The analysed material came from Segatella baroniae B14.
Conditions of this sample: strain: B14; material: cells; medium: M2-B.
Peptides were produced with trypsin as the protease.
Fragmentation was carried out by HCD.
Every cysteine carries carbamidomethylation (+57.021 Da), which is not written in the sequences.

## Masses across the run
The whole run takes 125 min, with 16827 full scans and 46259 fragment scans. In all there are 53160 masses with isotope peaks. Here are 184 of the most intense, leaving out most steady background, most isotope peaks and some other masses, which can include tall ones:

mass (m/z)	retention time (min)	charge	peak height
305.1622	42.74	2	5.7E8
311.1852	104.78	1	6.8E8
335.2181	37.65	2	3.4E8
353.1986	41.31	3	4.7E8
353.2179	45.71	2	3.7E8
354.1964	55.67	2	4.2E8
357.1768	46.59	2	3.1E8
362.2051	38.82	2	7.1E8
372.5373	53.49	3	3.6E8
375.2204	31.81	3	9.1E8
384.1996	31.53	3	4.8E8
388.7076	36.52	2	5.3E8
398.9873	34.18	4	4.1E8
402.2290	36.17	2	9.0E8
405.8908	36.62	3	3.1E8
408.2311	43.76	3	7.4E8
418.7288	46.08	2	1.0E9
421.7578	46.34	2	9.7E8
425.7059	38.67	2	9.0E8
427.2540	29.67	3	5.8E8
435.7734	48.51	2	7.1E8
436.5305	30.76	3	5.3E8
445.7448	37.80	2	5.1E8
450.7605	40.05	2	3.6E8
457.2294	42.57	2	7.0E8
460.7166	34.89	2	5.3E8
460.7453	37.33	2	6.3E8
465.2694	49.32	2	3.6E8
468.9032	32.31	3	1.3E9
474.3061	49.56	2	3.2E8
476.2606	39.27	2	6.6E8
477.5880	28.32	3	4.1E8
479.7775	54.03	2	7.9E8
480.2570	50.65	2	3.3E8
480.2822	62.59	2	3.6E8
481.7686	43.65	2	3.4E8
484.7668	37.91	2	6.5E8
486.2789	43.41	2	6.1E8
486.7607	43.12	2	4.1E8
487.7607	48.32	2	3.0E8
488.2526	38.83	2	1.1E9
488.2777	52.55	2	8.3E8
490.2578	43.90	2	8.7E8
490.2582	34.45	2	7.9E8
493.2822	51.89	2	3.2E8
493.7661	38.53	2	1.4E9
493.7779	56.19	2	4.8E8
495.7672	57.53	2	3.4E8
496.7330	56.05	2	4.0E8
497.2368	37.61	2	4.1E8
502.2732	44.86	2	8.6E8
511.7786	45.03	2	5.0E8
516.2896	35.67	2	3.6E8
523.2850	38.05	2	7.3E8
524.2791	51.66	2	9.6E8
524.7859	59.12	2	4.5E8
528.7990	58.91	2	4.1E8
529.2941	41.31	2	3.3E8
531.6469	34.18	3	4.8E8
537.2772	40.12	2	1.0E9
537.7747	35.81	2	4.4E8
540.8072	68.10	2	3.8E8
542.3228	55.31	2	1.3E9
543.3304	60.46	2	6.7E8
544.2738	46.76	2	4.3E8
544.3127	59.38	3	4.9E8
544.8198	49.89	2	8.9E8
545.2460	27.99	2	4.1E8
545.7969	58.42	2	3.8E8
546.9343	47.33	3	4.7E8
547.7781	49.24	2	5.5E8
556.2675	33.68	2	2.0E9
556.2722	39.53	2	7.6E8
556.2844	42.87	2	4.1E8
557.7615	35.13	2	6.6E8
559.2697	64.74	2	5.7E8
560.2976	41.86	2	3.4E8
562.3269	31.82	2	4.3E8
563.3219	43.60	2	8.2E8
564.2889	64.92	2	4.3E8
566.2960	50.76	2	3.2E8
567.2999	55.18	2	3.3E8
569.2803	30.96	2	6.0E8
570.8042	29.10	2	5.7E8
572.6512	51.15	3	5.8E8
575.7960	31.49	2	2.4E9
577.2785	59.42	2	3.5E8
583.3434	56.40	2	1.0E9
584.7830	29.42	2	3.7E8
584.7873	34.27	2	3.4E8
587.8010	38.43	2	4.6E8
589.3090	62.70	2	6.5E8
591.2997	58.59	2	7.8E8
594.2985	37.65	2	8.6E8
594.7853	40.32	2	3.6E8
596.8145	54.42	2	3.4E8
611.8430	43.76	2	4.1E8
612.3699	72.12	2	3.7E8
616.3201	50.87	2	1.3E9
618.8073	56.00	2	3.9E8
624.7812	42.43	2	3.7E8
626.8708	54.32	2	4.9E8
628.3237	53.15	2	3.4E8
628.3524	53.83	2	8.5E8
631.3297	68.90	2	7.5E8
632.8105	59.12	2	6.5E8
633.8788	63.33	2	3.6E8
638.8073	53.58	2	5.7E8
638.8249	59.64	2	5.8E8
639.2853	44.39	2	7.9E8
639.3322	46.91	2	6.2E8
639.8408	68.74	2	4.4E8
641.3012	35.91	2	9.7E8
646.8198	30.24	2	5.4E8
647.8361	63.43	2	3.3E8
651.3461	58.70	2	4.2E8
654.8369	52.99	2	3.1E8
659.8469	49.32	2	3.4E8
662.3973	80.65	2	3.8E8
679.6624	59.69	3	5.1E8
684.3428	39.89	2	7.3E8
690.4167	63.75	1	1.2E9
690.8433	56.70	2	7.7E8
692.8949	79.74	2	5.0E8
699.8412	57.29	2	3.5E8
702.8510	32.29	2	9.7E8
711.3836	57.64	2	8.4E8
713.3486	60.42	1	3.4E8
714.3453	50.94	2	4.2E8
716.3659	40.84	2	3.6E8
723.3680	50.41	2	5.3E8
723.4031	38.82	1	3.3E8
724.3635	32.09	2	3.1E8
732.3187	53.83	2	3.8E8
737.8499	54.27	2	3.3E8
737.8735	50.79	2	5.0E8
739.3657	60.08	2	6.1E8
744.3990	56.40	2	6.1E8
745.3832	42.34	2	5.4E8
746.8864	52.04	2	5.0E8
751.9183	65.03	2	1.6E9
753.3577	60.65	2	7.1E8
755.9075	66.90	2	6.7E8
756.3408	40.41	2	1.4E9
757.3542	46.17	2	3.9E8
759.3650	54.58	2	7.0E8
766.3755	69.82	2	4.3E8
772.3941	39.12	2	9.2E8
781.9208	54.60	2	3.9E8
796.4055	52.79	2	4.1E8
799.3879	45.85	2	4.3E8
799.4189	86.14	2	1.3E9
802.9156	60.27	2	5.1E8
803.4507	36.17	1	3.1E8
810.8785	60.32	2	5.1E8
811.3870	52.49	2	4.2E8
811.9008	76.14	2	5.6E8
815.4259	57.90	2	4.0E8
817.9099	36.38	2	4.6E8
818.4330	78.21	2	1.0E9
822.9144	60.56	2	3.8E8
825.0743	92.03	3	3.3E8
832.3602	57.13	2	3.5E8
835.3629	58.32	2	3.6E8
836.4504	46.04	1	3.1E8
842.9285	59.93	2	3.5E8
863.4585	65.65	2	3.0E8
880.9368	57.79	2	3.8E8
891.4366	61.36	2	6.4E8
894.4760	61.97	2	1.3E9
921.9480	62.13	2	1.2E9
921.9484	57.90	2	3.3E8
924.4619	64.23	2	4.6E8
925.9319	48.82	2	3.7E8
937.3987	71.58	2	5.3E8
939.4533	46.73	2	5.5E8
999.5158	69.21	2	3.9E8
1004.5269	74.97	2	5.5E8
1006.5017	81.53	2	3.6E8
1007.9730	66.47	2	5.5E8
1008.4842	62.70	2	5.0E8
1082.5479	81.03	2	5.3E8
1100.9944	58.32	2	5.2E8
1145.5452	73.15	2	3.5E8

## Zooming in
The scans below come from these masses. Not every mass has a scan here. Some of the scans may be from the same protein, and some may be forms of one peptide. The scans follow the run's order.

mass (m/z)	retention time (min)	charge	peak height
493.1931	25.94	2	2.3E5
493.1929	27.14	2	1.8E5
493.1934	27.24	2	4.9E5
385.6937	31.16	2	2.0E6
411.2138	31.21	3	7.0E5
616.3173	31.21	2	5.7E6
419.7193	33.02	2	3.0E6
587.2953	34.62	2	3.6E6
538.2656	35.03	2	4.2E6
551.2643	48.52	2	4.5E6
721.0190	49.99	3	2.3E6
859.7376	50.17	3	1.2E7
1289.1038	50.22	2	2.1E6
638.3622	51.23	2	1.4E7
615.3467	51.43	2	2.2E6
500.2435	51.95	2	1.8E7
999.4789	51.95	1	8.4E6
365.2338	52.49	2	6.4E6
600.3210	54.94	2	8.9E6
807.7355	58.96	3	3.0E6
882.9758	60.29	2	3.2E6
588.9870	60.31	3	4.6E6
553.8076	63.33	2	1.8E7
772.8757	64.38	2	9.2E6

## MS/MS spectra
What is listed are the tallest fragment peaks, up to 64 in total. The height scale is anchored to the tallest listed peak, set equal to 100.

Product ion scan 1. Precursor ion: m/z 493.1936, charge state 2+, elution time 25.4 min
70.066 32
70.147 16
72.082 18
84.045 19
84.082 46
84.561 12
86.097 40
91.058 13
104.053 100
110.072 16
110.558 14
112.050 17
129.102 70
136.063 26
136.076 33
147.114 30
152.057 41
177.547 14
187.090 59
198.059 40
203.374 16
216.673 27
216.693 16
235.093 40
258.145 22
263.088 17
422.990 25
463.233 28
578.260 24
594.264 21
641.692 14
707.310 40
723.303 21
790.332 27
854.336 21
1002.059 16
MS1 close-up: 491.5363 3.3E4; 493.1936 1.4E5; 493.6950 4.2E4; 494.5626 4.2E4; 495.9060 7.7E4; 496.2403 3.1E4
Peak labels: 84.045 E-H2O immonium | 84.082 K-NH3 immonium | 104.053 M immonium | 129.102 y1-H2O | 147.114 y1 | 235.093 a2 | 258.145 y2-NH3 | 263.088 b2 | 594.264 y5 | 723.303 y6 | 854.336 y7
ID: MMEDGM[+15.9949]QK
Estimated confidence: 0.45
Next best: MM[+15.9949]EDGMQK [0.40]; M[+15.9949]MEDGMQK [0.10]
From: Uncharacterized protein (PBR_2581, D8DYT6, Segatella baroniae)

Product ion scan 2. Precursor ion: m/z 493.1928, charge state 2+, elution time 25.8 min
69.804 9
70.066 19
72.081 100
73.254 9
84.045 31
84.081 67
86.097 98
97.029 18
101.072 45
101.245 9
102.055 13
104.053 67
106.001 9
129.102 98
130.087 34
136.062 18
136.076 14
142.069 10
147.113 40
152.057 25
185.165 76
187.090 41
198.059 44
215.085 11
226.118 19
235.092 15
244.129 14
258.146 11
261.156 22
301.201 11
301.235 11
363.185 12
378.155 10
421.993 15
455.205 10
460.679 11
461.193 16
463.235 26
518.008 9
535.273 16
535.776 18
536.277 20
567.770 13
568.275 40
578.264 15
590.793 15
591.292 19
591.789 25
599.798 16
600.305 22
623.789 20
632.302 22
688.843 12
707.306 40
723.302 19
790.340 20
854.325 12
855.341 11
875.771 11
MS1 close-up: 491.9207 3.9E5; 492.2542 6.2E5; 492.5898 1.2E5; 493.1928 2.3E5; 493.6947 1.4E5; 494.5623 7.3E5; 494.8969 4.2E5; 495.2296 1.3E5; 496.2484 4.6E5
Peak labels: 84.045 E-H2O immonium | 84.081 K-NH3 immonium | 101.072 Q immonium | 102.055 E immonium | 104.053 M immonium | 129.102 y1-H2O | 130.087 y1-NH3 | 147.113 y1 | 215.085 b2-CH4SO | 258.146 y2-NH3 | 461.193 parent-CH4SO++ | 463.235 y4 | 578.264 y5 | 707.306 y6
ID: M[+15.9949]MEDGMQK
Estimated confidence: 0.65
Next best: MM[+15.9949]EDGMQK [0.30]
From: Uncharacterized protein (PBR_2581, D8DYT6, Segatella baroniae)

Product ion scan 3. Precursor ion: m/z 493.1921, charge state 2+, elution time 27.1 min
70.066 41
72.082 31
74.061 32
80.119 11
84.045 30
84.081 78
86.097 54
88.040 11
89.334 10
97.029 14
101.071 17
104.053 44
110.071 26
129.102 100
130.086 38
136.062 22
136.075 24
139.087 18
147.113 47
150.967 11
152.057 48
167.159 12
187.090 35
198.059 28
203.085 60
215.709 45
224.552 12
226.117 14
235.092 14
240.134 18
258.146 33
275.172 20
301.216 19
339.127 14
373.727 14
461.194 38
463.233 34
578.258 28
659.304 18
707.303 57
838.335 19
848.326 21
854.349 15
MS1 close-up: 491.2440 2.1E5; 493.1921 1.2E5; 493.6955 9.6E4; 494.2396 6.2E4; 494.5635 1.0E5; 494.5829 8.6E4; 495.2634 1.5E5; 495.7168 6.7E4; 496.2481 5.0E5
Peak labels: 84.045 E-H2O immonium | 84.081 K-NH3 immonium | 88.040 D immonium | 101.071 Q immonium | 104.053 M immonium | 129.102 y1-H2O | 130.086 y1-NH3 | 147.113 y1 | 258.146 y2-NH3 | 275.172 y2 | 461.194 parent-CH4SO++ | 463.233 y4 | 578.258 y5 | 707.303 y6
ID: M[+15.9949]MEDGMQK
Estimated confidence: 0.75
Next best: MM[+15.9949]EDGMQK [0.25]
From: Uncharacterized protein (PBR_2581, D8DYT6, Segatella baroniae)

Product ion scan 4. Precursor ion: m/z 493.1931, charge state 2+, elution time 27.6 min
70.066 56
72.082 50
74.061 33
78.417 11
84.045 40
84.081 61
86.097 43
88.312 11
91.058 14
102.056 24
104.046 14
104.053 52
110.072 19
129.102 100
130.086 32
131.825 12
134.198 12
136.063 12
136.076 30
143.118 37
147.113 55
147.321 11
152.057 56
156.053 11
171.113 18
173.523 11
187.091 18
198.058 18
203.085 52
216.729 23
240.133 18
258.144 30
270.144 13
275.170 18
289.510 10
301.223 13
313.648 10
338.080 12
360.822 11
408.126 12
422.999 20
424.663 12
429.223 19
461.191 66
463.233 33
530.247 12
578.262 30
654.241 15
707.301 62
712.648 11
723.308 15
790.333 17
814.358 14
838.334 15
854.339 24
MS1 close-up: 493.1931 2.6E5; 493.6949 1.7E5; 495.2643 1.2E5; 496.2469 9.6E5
Peak labels: 84.045 E-H2O immonium | 84.081 K-NH3 immonium | 102.056 E immonium | 104.053 M immonium | 129.102 y1-H2O | 130.086 y1-NH3 | 147.113 y1 | 258.144 y2-NH3 | 275.170 y2 | 408.126 b3 | 461.191 parent-CH4SO++ | 463.233 y4 | 578.262 y5 | 707.301 y6 | 838.334 y7
ID: M[+15.9949]MEDGMQK
Estimated confidence: 0.50
Next best: MM[+15.9949]EDGMQK [0.50]
From: Uncharacterized protein (PBR_2581, D8DYT6, Segatella baroniae)

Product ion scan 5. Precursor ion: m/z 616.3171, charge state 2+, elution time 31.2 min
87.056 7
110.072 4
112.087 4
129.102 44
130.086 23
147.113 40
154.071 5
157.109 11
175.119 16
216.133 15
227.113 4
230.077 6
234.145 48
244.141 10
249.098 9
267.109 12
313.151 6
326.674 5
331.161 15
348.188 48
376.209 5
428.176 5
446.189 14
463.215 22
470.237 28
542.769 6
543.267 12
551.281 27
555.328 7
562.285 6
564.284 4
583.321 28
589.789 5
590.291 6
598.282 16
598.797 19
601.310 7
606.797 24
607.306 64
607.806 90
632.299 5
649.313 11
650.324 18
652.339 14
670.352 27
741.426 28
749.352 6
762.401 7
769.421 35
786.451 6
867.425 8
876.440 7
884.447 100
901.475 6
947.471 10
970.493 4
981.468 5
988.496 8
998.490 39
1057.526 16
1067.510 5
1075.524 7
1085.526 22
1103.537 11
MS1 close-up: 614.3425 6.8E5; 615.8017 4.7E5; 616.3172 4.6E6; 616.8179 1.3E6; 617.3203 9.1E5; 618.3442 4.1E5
Peak labels: 87.056 N immonium | 112.087 R-NH3 immonium | 129.102 y1-H2O | 130.086 y1-NH3 | 147.113 y1 | 216.133 y2-H2O | 227.113 b2-NH3 | 230.077 internal DN | 234.145 y2 | 244.141 b2 | 326.674 b6-H2O++ | 331.161 y3-NH3 | 348.188 y3 | 376.209 b7-H2O++ | 446.189 y4-NH3 | 463.215 y4 | 470.237 b4 | 543.267 b10++ | 555.328 a5 | 562.285 y5 | 583.321 b5 | 607.806 parent-NH3++ | 649.313 y6 | 652.339 b6-H2O | 670.352 b6 | 741.426 a7 | 762.401 y7 | 769.421 b7 | 867.425 b8-NH3 | 884.447 b8 | 970.493 y9-H2O | 981.468 b9-NH3 | 988.496 y9 | 998.490 b9 | 1057.526 y10-H2O | 1067.510 b10-H2O | 1075.524 y10 | 1085.526 b10
ID: RSPELSVDNSK
Estimated confidence: 0.99
From: Putative lipoprotein (PBR_0184, D8DZX7, Segatella baroniae)

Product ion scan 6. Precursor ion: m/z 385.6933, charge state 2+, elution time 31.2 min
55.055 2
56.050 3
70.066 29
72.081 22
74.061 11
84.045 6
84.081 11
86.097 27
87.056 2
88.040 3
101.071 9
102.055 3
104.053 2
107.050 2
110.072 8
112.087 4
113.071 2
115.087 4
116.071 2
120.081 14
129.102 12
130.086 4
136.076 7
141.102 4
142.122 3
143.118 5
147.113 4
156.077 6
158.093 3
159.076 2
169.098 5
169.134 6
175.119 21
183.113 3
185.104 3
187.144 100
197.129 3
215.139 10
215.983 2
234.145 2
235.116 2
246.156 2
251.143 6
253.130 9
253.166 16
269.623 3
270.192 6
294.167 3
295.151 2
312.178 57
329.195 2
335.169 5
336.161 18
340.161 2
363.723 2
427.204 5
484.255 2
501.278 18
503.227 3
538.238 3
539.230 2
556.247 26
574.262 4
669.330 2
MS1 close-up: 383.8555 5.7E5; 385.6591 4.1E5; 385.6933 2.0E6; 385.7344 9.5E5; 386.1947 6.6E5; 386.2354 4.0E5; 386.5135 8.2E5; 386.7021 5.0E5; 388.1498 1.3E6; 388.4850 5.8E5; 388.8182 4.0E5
Peak labels: 70.066 P immonium | 72.081 V immonium | 110.072 H immonium | 136.076 Y immonium | 156.077 y1 | 169.134 a2 | 197.129 b2 | 253.130 y2 | 336.161 y6++ | 340.161 y3 | 503.227 y4 | 556.247 y5-H2O | 574.262 y5
ID: VPAYSPH
Estimated confidence: 0.99
From: D-lactate dehydrogenase (PBR_0500, D8DT06, Segatella baroniae)

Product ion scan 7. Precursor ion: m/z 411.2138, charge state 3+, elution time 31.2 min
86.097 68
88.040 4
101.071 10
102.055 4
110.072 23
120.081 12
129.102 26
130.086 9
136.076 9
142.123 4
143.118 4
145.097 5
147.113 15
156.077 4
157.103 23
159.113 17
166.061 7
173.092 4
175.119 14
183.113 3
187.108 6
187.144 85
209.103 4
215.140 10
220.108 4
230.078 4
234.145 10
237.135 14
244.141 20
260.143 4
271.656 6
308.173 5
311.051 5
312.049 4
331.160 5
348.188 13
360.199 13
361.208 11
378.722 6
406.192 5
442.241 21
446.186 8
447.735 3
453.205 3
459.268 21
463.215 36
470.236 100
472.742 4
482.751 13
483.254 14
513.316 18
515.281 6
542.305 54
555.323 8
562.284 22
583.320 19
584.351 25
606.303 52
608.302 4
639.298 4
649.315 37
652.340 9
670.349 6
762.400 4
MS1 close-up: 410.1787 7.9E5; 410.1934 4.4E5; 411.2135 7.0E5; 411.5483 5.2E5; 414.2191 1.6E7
Same neutral mass as scan 5, at another charge and at about the same time. Shared peaks include that scan's b6, y1, y2, y3, y4, y5, y6 and y7.
Peak labels: 86.097 L/I immonium | 88.040 D immonium | 102.055 E immonium | 129.102 y1-H2O | 130.086 y1-NH3 | 147.113 y1 | 234.145 y2 | 244.141 b2 | 331.160 y3-NH3 | 348.188 y3 | 442.241 a4 | 446.186 y4-NH3 | 453.205 b4-NH3 | 463.215 y4 | 470.236 b4 | 555.323 a5 | 562.284 y5 | 583.320 b5 | 649.315 y6 | 652.340 b6-H2O | 670.349 b6 | 762.400 y7
ID: RSPELSVDNSK
Estimated confidence: 0.99
From: Putative lipoprotein (PBR_0184, D8DZX7, Segatella baroniae)

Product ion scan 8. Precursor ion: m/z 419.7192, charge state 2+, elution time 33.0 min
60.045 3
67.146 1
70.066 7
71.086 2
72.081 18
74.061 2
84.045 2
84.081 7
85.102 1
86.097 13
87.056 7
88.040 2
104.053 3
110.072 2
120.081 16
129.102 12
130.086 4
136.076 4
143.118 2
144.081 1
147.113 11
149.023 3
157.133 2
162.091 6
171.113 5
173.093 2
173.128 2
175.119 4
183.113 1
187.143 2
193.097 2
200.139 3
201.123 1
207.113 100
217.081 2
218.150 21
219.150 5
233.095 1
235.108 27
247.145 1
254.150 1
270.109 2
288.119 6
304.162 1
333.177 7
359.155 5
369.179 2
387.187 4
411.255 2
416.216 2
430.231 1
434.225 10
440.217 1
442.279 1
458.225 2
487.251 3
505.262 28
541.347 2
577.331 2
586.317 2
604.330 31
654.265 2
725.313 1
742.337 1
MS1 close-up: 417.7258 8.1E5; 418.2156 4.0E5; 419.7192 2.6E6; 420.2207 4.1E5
Peak labels: 60.045 a1 | 72.081 V immonium | 74.061 T immonium | 84.081 K-NH3 immonium | 88.040 D immonium | 120.081 F immonium | 129.102 y1-H2O | 130.086 y1-NH3 | 143.118 internal VA-CO | 147.113 y1 | 171.113 internal VA | 173.093 internal AT | 200.139 y2-H2O | 201.123 y2-NH3 | 207.113 a2 | 217.081 internal TD | 218.150 y2 | 219.150 internal FV-CO | 235.108 b2 | 247.145 internal FV | 270.109 internal ATD-H2O | 288.119 internal ATD | 333.177 y3 | 359.155 internal ATDA | 387.187 internal VATD | 416.216 y4-H2O | 434.225 y4 | 487.251 y5-H2O | 505.262 y5 | 586.317 y6-H2O | 604.330 y6
ID: SFVATDAK
Estimated confidence: 0.99
From: Putative lipoprotein (PBR_0184, D8DZX7, Segatella baroniae)

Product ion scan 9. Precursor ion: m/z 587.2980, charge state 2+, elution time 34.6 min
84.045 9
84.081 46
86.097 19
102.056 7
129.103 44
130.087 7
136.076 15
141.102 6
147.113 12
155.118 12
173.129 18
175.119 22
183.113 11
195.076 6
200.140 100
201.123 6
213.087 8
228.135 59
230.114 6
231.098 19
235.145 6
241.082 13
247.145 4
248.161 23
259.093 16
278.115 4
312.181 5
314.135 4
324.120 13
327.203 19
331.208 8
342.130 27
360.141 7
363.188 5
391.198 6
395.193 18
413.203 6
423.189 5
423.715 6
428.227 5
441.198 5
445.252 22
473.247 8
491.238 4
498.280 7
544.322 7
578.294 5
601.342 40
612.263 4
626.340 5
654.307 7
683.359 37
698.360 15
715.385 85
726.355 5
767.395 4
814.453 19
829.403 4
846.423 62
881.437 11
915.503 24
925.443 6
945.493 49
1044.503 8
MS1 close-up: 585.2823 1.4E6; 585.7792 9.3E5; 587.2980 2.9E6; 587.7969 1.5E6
Peak labels: 84.045 E-H2O immonium | 102.056 a1 | 175.119 y1 | 231.098 a2 | 241.082 b2-H2O | 259.093 b2 | 331.208 y3 | 342.130 b3-H2O | 360.141 b3 | 428.227 y4-NH3 | 441.198 b4-H2O | 445.252 y4 | 544.322 y5 | 578.294 parent-H2O++ | 601.342 y6 | 612.263 b6-H2O | 698.360 y7-NH3 | 715.385 y7 | 814.453 y8 | 915.503 y9
ID: EETVNGVNGVR
Estimated confidence: 0.99
From: Putative lipoprotein (PBR_0184, D8DZX7, Segatella baroniae)
Probable second peptide in the scan: KYNLYQDTK (2+, m/z 586.80): 147.113 y1 | 248.161 y2 | 363.188 y3 | 654.307 y5 | 767.395 y6 | 881.437 y7 | 925.443 b7 | 1044.503 y8

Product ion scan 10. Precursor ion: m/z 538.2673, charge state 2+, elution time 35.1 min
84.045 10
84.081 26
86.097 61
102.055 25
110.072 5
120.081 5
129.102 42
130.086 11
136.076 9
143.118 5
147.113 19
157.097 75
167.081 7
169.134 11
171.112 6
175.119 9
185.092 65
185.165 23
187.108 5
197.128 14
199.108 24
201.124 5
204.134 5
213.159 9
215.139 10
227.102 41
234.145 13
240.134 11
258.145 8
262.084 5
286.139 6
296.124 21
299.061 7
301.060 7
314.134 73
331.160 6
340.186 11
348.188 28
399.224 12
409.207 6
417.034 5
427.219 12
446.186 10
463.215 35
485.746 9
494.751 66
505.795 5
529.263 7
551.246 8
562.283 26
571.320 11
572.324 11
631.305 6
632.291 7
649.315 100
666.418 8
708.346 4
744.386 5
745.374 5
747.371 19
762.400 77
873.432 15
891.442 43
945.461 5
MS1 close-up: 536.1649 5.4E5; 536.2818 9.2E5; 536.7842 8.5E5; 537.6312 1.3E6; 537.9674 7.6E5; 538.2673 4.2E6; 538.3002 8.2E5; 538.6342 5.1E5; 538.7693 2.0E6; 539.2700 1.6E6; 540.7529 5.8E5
Compared with scan 7, this peptide measures about 156.10 Da lighter. Shared peaks include that scan's y1, y2, y3, y4, y5, y6 and y7. Shifted by that mass: scan 7's b4 to 314.134 (b3 here), b5 to 427.219 (b4 here).
Peak labels: 84.045 E-H2O immonium | 84.081 K-NH3 immonium | 86.097 L/I immonium | 102.055 E immonium | 129.102 y1-H2O | 130.086 y1-NH3 | 147.113 y1 | 157.097 a2 | 167.081 b2-H2O | 185.092 b2 | 187.108 internal SV | 199.108 internal PE-CO | 201.124 internal LS | 227.102 internal PE | 234.145 y2 | 286.139 a3 | 296.124 b3-H2O | 314.134 b3 | 331.160 y3-NH3 | 340.186 internal PEL | 348.188 y3 | 399.224 a4 | 409.207 b4-H2O | 427.219 b4 | 446.186 y4-NH3 | 463.215 y4 | 485.746 y9-H2O++ | 494.751 y9++ | 529.263 parent-H2O++ | 562.283 y5 | 631.305 y6-H2O | 632.291 y6-NH3 | 649.315 y6 | 744.386 y7-H2O | 745.374 y7-NH3 | 762.400 y7 | 873.432 y8-H2O | 891.442 y8
ID: SPELSVDNSK
Estimated confidence: 0.99
From: Putative lipoprotein (PBR_0184, D8DZX7, Segatella baroniae)

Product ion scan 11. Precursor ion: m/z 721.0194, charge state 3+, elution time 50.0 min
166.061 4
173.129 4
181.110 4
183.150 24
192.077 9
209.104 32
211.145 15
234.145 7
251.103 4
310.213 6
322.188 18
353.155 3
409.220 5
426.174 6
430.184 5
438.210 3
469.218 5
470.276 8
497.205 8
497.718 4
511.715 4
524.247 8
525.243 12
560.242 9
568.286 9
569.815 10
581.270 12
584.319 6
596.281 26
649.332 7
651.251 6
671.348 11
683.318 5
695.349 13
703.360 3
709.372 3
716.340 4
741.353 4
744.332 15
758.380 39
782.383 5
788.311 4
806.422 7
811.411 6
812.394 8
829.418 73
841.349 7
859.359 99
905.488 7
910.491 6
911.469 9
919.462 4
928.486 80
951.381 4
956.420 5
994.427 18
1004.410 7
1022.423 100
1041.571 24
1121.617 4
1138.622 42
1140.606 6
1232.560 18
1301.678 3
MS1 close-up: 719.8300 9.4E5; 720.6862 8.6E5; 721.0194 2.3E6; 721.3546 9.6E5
Peak labels: 181.110 a2 | 183.150 internal PI-CO | 209.104 b2 | 211.145 internal PI | 234.145 y2 | 310.213 internal PIV | 322.188 b3 | 409.220 b4 | 426.174 internal SSNH | 430.184 b8++ | 438.210 internal SNHV | 470.276 y4 | 511.715 b9++ | 524.247 b5 | 560.242 b10++ | 569.815 y11++ | 581.270 b6 | 584.319 y5 | 671.348 y6 | 716.340 a7 | 741.353 y7-NH3 | 744.332 b7 | 758.380 y7 | 811.411 y8-H2O | 812.394 y8-NH3 | 829.418 y8 | 841.349 b8-H2O | 859.359 b8 | 928.486 y9 | 994.427 a9 | 1004.410 b9-H2O | 1022.423 b9 | 1041.571 y10 | 1138.622 y11 | 1232.560 b11 | 1301.678 y12
ID: AHLSDGYDYPIVASSNHVSK isolated at M+1
Estimated confidence: 0.99
From: Putative lipoprotein (PBR_0184, D8DZX7, Segatella baroniae)

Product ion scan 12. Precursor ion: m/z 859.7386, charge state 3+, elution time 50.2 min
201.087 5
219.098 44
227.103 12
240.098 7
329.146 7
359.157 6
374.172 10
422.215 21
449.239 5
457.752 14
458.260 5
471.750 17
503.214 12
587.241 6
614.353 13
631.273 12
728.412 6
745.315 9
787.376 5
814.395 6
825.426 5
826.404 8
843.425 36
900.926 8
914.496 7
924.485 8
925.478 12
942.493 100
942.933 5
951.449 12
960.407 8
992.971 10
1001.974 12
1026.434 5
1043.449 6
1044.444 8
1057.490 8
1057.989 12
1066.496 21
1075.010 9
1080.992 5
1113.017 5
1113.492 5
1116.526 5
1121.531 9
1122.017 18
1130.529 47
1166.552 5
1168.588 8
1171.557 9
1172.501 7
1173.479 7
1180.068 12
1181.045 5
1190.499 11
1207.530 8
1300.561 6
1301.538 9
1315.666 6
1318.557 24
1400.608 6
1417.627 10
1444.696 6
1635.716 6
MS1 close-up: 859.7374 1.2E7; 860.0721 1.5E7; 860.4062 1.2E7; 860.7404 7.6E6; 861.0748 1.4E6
Peak labels: 201.087 y2-H2O | 219.098 y2 | 227.103 internal PE | 329.146 internal VND | 359.157 internal TEQ | 374.172 internal PEF | 422.215 b7++ | 471.750 b8++ | 503.214 internal PEFE | 614.353 b5 | 631.273 internal PEFEQ | 745.315 internal PEFEQN | 826.404 b7-NH3 | 843.425 b7 | 900.926 b15++ | 914.496 a8 | 924.485 b8-H2O | 942.493 b8 | 942.933 b16-NH3++ | 951.449 b16++ | 992.971 b17-H2O++ | 1001.974 b17++ | 1057.490 b18-H2O++ | 1057.989 b18-NH3++ | 1066.496 b18++ | 1121.531 b19-H2O++ | 1122.017 b19-NH3++ | 1130.529 b19++ | 1168.588 b10 | 1171.557 b20-NH3++ | 1180.068 b20++ | 1315.666 b11 | 1444.696 b12 | 1635.716 y14
ID: KKEEVNDVPEFEQNNTTEQVAE
Estimated confidence: 0.99
From: Uncharacterized protein (PBR_2581, D8DYT6, Segatella baroniae)

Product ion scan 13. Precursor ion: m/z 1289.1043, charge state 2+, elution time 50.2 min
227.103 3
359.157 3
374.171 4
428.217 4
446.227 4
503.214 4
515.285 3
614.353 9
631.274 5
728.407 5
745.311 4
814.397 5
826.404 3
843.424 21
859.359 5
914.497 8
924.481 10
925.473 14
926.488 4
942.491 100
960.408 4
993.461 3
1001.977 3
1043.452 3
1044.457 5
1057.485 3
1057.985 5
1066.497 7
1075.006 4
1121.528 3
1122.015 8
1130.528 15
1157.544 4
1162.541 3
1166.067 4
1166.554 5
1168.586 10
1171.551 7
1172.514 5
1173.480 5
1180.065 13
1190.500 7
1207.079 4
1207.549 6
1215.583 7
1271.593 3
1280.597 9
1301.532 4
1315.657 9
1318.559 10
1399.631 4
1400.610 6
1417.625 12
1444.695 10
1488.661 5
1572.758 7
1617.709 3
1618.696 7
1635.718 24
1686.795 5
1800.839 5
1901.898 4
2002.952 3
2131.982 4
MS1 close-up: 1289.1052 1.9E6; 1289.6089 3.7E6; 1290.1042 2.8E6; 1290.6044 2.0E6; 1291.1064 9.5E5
The same neutral mass as scan 12, in a different charge state and at about the same time. The peaks in common include that scan's b10, b11, b12, b17++, b18++, b19++, b20++ and y14.
Peak labels: 227.103 internal PE | 359.157 internal TEQ | 374.171 internal PEF | 428.217 y4-H2O | 446.227 y4 | 503.214 internal PEFE | 515.285 b4 | 614.353 b5 | 631.274 internal PEFEQ | 826.404 b7-NH3 | 843.424 b7 | 914.497 a8 | 924.481 b8-H2O | 925.473 b8-NH3 | 942.491 b8 | 993.461 b17-NH3++ | 1001.977 b17++ | 1057.485 b18-H2O++ | 1057.985 b18-NH3++ | 1066.497 b18++ | 1121.528 b19-H2O++ | 1122.015 b19-NH3++ | 1130.528 b19++ | 1168.586 b10 | 1171.551 b20-NH3++ | 1180.065 b20++ | 1207.079 b21-NH3++ | 1215.583 b21++ | 1280.597 parent-NH3++ | 1315.657 b11 | 1444.695 b12 | 1572.758 b13 | 1617.709 y14-H2O | 1618.696 y14-NH3 | 1635.718 y14 | 1686.795 b14 | 1800.839 b15 | 1901.898 b16 | 2002.952 b17 | 2131.982 b18
ID: KKEEVNDVPEFEQNNTTEQVAE
Estimated confidence: 0.99
From: Uncharacterized protein (PBR_2581, D8DYT6, Segatella baroniae)

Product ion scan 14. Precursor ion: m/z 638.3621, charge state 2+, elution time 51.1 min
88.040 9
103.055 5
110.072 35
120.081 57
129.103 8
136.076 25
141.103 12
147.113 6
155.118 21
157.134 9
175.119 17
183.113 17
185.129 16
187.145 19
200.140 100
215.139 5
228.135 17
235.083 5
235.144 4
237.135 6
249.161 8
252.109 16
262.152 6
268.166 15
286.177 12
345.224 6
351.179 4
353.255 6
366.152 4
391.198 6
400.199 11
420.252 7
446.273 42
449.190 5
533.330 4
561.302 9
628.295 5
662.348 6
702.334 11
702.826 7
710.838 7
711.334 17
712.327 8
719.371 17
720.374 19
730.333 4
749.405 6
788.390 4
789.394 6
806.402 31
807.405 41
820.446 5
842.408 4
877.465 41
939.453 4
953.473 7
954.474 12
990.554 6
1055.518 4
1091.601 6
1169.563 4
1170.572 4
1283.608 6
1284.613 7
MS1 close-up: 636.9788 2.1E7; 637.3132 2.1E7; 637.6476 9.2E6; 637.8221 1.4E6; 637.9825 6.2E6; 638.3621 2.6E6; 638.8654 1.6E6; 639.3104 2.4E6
Peak labels: 88.040 D immonium | 129.103 y1-H2O | 147.113 y1 | 157.134 a2 | 185.129 b2 | 268.166 b3-H2O | 286.177 b3 | 420.252 y4 | 533.330 y5 | 749.405 y7 | 820.446 y8 | 877.465 y9 | 990.554 y10 | 1091.601 y11
ID: IATIGATDITATK
Estimated confidence: 0.99
From: Putative lipoprotein (PBR_0184, D8DZX7, Segatella baroniae)

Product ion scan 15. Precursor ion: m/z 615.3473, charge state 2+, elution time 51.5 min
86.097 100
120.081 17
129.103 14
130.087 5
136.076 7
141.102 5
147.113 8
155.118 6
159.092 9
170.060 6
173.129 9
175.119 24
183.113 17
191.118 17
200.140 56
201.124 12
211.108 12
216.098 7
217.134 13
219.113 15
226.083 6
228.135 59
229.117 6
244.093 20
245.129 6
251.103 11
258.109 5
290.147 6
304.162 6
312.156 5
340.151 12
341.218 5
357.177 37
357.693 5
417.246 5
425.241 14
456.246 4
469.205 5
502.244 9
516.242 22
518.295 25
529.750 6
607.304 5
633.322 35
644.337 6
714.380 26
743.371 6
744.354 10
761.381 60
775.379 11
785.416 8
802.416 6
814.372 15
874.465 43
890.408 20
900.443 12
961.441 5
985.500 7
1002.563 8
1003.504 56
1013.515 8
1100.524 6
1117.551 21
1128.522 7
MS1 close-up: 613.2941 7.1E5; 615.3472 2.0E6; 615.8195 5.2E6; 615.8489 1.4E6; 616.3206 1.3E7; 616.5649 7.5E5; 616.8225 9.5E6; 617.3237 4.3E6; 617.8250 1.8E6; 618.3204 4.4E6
Peak labels: 86.097 L/I immonium | 129.103 y1-H2O | 130.087 y1-NH3 | 147.113 y1 | 200.140 a2 | 211.108 b2-NH3 | 228.135 b2 | 1002.563 y9
ID: NIANTTLQNIK
Estimated confidence: 0.20
Next best: ELIIGDRQTGK [0.10]
From: D-lactate dehydrogenase (PBR_0500, D8DT06, Segatella baroniae), if the peptide is right

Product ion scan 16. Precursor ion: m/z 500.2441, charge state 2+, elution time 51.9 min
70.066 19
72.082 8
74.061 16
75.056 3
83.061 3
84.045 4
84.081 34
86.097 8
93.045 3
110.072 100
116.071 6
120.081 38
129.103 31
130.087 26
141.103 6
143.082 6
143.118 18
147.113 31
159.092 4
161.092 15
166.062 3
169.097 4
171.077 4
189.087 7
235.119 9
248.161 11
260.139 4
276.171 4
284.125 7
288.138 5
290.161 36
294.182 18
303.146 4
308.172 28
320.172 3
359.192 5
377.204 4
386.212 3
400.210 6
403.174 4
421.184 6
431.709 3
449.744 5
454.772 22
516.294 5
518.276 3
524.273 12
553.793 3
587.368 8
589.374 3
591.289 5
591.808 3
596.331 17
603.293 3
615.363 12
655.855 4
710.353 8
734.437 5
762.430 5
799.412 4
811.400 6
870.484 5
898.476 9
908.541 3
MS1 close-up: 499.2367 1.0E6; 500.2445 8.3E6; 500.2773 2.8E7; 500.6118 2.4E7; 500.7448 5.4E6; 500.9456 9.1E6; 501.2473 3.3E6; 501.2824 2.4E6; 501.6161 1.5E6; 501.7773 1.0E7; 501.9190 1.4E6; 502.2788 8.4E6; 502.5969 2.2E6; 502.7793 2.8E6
Peak labels: 74.061 a1 | 84.045 E-H2O immonium | 84.081 K-NH3 immonium | 120.081 F immonium | 129.103 y1-H2O | 130.087 y1-NH3 | 147.113 y1 | 159.092 W immonium | 161.092 a2 | 171.077 b2-H2O | 189.087 b2 | 248.161 y2 | 359.192 y3-H2O | 377.204 y3 | 524.273 y4 | 710.353 y5 | 811.400 y6
ID: TSTWFETK
Estimated confidence: 0.99
From: Uncharacterized protein (PBR_2581, D8DYT6, Segatella baroniae)
Probable second peptide in the scan: GIHPADYRPVVFK (3+, m/z 500.28): 294.182 y2 | 308.172 b3 | 589.374 y5 | 591.289 b6 | 908.541 y7

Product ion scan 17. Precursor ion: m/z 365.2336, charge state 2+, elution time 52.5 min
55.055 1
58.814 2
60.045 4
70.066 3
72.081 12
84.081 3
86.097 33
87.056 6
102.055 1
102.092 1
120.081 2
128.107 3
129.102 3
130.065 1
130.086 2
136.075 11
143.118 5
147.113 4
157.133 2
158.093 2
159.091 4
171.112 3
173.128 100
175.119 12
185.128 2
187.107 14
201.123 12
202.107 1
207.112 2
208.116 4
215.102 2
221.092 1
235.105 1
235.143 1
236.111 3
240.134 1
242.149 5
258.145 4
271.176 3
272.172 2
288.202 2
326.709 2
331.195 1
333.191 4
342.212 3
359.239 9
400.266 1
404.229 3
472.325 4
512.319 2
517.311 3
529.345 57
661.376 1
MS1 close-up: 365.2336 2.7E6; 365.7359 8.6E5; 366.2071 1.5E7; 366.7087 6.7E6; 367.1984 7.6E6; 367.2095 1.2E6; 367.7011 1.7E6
Peak labels: 60.045 a1 | 86.097 L/I immonium | 143.118 internal LG-CO | 157.133 internal LA-CO | 158.093 y1-NH3 | 171.112 internal LG | 173.128 a2 | 175.119 y1 | 185.128 internal LA | 201.123 b2 | 240.134 b3-H2O | 242.149 internal GLA | 258.145 b3 | 271.176 y2-NH3 | 288.202 y2 | 342.212 y3-NH3 | 359.239 y3 | 472.325 y4 | 512.319 y5-NH3 | 529.345 y5
ID: SLGLAIR
Estimated confidence: 0.99
From: Putative lipoprotein (PBR_0184, D8DZX7, Segatella baroniae)

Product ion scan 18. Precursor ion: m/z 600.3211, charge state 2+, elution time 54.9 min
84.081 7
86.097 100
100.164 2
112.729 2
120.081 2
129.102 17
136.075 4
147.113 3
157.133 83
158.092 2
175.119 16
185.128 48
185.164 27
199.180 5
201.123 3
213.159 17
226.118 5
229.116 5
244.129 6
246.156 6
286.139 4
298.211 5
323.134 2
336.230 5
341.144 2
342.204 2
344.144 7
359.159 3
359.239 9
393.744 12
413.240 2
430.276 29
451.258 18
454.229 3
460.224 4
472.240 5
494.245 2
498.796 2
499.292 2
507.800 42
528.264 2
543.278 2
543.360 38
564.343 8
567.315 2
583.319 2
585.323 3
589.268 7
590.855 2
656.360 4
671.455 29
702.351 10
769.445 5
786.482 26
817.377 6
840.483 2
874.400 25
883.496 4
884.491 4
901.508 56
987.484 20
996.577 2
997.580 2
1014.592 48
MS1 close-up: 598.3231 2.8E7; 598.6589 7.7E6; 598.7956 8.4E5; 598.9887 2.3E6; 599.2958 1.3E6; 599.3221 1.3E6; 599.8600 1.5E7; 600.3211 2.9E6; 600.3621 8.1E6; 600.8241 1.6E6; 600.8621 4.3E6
Peak labels: 86.097 L/I immonium | 158.092 y1-NH3 | 175.119 y1 | 185.164 a2 | 213.159 b2 | 286.139 internal IGD | 460.224 y4 | 494.245 y9++ | 589.268 y5 | 702.351 y6 | 817.377 y7 | 874.400 y8 | 987.484 y9
ID: LVIGDLENNGR
Estimated confidence: 0.99
From: Putative lipoprotein (PBR_0184, D8DZX7, Segatella baroniae)
Probable second peptide in the scan: AIIDDKLALAR (2+, m/z 599.86): 185.128 b2 | 246.156 y2 | 298.211 b3 | 359.239 y3 | 413.240 b4 | 430.276 y4 | 528.264 b5 | 543.360 y5 | 656.360 b6 | 671.455 y6 | 769.445 b7 | 786.482 y7 | 840.483 b8 | 901.508 y8 | 1014.592 y9

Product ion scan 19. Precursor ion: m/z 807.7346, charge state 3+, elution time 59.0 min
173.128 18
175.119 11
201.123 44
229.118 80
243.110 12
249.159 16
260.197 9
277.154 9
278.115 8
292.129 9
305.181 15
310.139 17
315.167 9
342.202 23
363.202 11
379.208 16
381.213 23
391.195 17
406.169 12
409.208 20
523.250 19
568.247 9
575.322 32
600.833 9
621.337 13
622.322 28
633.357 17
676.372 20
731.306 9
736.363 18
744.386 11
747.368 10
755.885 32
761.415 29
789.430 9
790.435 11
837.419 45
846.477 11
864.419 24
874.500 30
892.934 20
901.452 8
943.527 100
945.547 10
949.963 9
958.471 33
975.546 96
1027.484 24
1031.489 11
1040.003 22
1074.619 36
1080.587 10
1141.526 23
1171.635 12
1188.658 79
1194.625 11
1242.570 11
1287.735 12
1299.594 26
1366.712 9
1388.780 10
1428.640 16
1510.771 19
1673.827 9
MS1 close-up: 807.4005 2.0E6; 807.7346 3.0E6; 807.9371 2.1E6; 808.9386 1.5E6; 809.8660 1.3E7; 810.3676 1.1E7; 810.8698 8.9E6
Peak labels: 201.123 a2 | 229.118 b2 | 243.110 internal NQ | 249.159 internal IY-CO | 260.197 y2 | 277.154 internal IY | 278.115 internal YN | 292.129 internal QY | 342.202 b3 | 391.195 internal IYN | 406.169 internal YNQ | 575.322 y5 | 676.372 y6 | 747.368 b6 | 755.885 y15++ | 837.419 y16++ | 846.477 y8 | 892.934 y17-NH3++ | 901.452 y17++ | 943.527 y9 | 949.963 y18-NH3++ | 958.471 y18++ | 1031.489 y19-NH3++ | 1040.003 y19++ | 1080.587 y10 | 1194.625 y11 | 1366.712 y13 | 1510.771 y15 | 1673.827 y16
ID: VEIYNQYGSTANHPGITPSMIK isolated at M+1
Estimated confidence: 0.99
From: Putative lipoprotein (PBR_0184, D8DZX7, Segatella baroniae)

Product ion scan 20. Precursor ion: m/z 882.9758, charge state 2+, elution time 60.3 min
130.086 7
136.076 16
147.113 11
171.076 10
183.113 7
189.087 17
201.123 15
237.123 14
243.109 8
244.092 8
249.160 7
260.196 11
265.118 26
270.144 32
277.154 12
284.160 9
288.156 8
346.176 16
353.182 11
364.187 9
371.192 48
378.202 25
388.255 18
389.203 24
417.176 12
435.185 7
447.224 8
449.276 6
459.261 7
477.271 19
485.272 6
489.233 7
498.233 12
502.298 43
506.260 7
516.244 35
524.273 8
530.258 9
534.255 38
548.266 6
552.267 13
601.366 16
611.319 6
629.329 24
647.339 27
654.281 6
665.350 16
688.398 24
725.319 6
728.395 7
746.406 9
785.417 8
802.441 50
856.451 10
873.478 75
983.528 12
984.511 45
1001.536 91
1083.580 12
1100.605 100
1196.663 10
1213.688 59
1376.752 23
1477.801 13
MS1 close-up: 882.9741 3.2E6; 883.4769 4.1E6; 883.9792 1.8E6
Peak labels: 130.086 y1-NH3 | 136.076 Y immonium | 147.113 y1 | 171.076 b2-H2O | 183.113 internal TV-H2O | 189.087 b2 | 201.123 internal TV | 237.123 internal TY-CO | 243.109 internal NGA | 249.160 internal YL-CO | 260.196 y2 | 265.118 internal TY | 270.144 b3-H2O | 277.154 internal YL | 288.156 b3 | 346.176 internal VTY-H2O | 364.187 internal VTY | 371.192 b4-H2O | 378.202 internal TYL | 388.255 y4 | 389.203 b4 | 477.271 internal VTYL | 485.272 y5-NH3 | 502.298 y5 | 524.273 a5 | 534.255 b5-H2O | 552.267 b5 | 601.366 y6 | 647.339 b6-H2O | 665.350 b6 | 688.398 y7 | 746.406 b7-H2O | 785.417 y8-NH3 | 802.441 y8 | 856.451 y9-NH3 | 873.478 y9 | 983.528 y10-H2O | 984.511 y10-NH3 | 1001.536 y10 | 1083.580 y11-NH3 | 1100.605 y11 | 1196.663 y12-NH3 | 1213.688 y12 | 1376.752 y13 | 1477.801 y14
ID: STVTYLVQANSVNGAIK
Estimated confidence: 0.99
From: Uncharacterized protein (PBR_2581, D8DYT6, Segatella baroniae)

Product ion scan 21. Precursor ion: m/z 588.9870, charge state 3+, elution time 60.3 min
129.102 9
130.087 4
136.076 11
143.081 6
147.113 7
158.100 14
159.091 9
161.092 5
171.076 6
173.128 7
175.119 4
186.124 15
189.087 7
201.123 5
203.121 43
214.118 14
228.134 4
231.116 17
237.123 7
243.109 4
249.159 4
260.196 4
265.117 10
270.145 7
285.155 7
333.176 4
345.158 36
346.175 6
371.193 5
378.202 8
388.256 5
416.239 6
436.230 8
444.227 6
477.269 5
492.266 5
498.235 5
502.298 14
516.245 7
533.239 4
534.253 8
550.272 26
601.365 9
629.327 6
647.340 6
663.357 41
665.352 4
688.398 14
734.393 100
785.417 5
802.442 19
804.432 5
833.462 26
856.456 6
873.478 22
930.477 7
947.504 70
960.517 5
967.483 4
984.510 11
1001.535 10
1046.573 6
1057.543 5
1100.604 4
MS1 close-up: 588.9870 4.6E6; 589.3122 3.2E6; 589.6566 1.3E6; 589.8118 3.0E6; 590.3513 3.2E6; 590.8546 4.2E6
The same neutral mass as scan 20, at another charge and at about the same time. Shared peaks include that scan's y4, y5, y6, y7, y8, y9, y10 and y11.
Peak labels: 129.102 y1-H2O | 130.087 y1-NH3 | 136.076 Y immonium | 147.113 y1 | 161.092 a2 | 171.076 b2-H2O | 189.087 b2 | 243.109 internal NGA | 260.196 y2 | 270.145 b3-H2O | 371.193 b4-H2O | 378.202 internal TYL | 388.256 y4 | 477.269 internal VTYL | 492.266 y10-H2O++ | 502.298 y5 | 534.253 b5-H2O | 601.365 y6 | 647.340 b6-H2O | 665.352 b6 | 688.398 y7 | 785.417 y8-NH3 | 802.442 y8 | 856.456 y9-NH3 | 873.478 y9 | 984.510 y10-NH3 | 1001.535 y10 | 1100.604 y11
ID: STVTYLVQANSVNGAIK
Estimated confidence: 0.99
From: Uncharacterized protein (PBR_2581, D8DYT6, Segatella baroniae)
Probable second peptide in the scan: MVNVAINGFGR (2+, m/z 589.31): 175.119 y1 | 231.116 b2 | 345.158 b3 | 436.230 y4 | 444.227 b4 | 550.272 y5 | 663.357 y6 | 734.393 y7 | 833.462 y8 | 947.504 y9 | 1046.573 y10

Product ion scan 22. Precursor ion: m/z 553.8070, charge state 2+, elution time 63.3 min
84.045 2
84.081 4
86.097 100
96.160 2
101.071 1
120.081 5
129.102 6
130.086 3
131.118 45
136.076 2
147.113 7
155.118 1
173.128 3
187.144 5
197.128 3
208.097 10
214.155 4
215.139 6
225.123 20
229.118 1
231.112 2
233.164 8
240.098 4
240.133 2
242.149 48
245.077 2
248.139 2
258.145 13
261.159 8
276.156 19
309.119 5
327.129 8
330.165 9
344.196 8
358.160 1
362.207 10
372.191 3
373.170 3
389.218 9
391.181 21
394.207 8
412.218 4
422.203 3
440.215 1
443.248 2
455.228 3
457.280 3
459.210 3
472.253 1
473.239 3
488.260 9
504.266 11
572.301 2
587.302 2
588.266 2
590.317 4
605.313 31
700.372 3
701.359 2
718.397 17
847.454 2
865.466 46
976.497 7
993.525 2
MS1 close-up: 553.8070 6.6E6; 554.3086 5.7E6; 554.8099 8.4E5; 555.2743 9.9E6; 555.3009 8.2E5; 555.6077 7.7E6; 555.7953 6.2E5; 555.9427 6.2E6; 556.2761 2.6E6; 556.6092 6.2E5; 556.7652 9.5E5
Peak labels: 84.045 E-H2O immonium | 84.081 K-NH3 immonium | 86.097 L/I immonium | 101.071 Q immonium | 120.081 F immonium | 129.102 y1-H2O | 130.086 y1-NH3 | 147.113 y1 | 187.144 internal IT-CO | 197.128 internal IT-H2O | 214.155 a2 | 215.139 internal IT | 225.123 b2-NH3 | 229.118 internal ID | 233.164 internal FI-CO | 242.149 b2 | 245.077 internal DE | 258.145 y2-H2O | 261.159 internal FI | 276.156 y2 | 330.165 internal TID | 344.196 internal FIT-H2O | 358.160 internal IDE | 362.207 internal FIT | 372.191 b3-NH3 | 373.170 y3-H2O | 389.218 b3 | 391.181 y3 | 443.248 internal ITID | 459.210 internal TIDE | 488.260 y8-H2O++ | 504.266 y4 | 587.302 y5-H2O | 605.313 y5 | 718.397 y6 | 847.454 y7-H2O | 865.466 y7 | 976.497 y8-NH3 | 993.525 y8
ID: LQFITIDEK
Estimated confidence: 0.99
From: Uncharacterized protein (PBR_2581, D8DYT6, Segatella baroniae)

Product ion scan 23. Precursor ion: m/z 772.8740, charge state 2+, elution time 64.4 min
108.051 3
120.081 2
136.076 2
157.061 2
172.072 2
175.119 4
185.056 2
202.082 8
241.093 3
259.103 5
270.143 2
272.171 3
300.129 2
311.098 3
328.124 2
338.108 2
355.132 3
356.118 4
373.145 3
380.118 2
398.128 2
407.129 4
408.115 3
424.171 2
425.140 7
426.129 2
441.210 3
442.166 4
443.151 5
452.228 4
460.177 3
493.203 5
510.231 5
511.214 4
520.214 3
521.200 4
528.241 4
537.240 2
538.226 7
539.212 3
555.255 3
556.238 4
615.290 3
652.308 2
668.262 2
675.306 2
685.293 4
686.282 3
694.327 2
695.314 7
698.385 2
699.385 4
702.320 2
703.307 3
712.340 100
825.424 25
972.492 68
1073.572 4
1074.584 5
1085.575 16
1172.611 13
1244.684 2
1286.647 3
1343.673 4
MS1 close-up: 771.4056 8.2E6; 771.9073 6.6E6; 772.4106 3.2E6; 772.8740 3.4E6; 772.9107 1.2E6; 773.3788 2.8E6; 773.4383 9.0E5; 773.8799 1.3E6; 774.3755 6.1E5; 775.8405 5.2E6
Peak labels: 120.081 F immonium | 136.076 Y immonium | 172.072 internal NG | 175.119 y1 | 185.056 b2-NH3 | 202.082 b2 | 241.093 b3-H2O | 259.103 b3 | 355.132 b4-H2O | 356.118 b4-NH3 | 373.145 b4 | 442.166 b5-H2O | 443.151 b5-NH3 | 452.228 y4 | 460.177 b5 | 538.226 internal PYGGY | 555.255 b6-H2O | 556.238 b6-NH3 | 615.290 y5 | 695.314 y6-NH3 | 702.320 b7-H2O | 703.307 b7-NH3 | 712.340 y6 | 825.424 y7 | 972.492 y8 | 1085.575 y9 | 1172.611 y10 | 1286.647 y11 | 1343.673 y12
ID: SNGNSIFIPYGGYR
Estimated confidence: 0.99
From: Putative lipoprotein (PBR_0184, D8DZX7, Segatella baroniae)

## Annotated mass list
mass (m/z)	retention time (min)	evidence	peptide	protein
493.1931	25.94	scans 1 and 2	M[+15.9949]MEDGMQK (site uncertain)	Uncharacterized protein (D8DYT6)
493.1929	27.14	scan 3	M[+15.9949]MEDGMQK (site uncertain)	Uncharacterized protein (D8DYT6)
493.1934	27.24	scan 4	M[+15.9949]MEDGMQK (site uncertain)	Uncharacterized protein (D8DYT6)
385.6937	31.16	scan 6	VPAYSPH	D-lactate dehydrogenase (D8DT06)
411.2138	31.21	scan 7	RSPELSVDNSK	Putative lipoprotein (D8DZX7)
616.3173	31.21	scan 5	RSPELSVDNSK	Putative lipoprotein (D8DZX7)
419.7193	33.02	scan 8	SFVATDAK	Putative lipoprotein (D8DZX7)
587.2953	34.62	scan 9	EETVNGVNGVR	Putative lipoprotein (D8DZX7)
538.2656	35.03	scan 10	SPELSVDNSK	Putative lipoprotein (D8DZX7)
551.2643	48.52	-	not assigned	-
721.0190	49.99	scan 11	AHLSDGYDYPIVASSNHVSK isolated at M+1	Putative lipoprotein (D8DZX7)
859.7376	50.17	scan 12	KKEEVNDVPEFEQNNTTEQVAE	Uncharacterized protein (D8DYT6)
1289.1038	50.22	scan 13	KKEEVNDVPEFEQNNTTEQVAE	Uncharacterized protein (D8DYT6)
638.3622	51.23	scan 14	IATIGATDITATK	Putative lipoprotein (D8DZX7)
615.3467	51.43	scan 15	NIANTTLQNIK (only a guess)	D-lactate dehydrogenase (D8DT06), if the peptide is right
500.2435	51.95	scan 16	TSTWFETK	Uncharacterized protein (D8DYT6)
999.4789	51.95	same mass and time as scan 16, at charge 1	TSTWFETK	Uncharacterized protein (D8DYT6)
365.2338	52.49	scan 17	SLGLAIR	Putative lipoprotein (D8DZX7)
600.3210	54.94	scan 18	LVIGDLENNGR	Putative lipoprotein (D8DZX7)
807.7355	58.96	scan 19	VEIYNQYGSTANHPGITPSMIK isolated at M+1	Putative lipoprotein (D8DZX7)
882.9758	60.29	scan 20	STVTYLVQANSVNGAIK	Uncharacterized protein (D8DYT6)
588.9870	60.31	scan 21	STVTYLVQANSVNGAIK	Uncharacterized protein (D8DYT6)
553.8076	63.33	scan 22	LQFITIDEK	Uncharacterized protein (D8DYT6)
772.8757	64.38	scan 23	SNGNSIFIPYGGYR	Putative lipoprotein (D8DZX7)

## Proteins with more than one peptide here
- Scans 1, 2, 3, 4, 12, 13, 16, 20, 21 and 22: 5 peptides of Uncharacterized protein (PBR_2581, D8DYT6, Segatella baroniae). These scans cover residues 5-12, 18-25, 86-94, 101-117 and 151-172 of its 172 residues.
- Scans 5, 7, 8, 9, 10, 11, 14, 17, 18, 19 and 23: 10 peptides of Putative lipoprotein (PBR_0184, D8DZX7, Segatella baroniae). These scans cover residues 131-151, 183-202, 331-341, 346-359, 404-410, 414-435 and 438-459 of its 648 residues.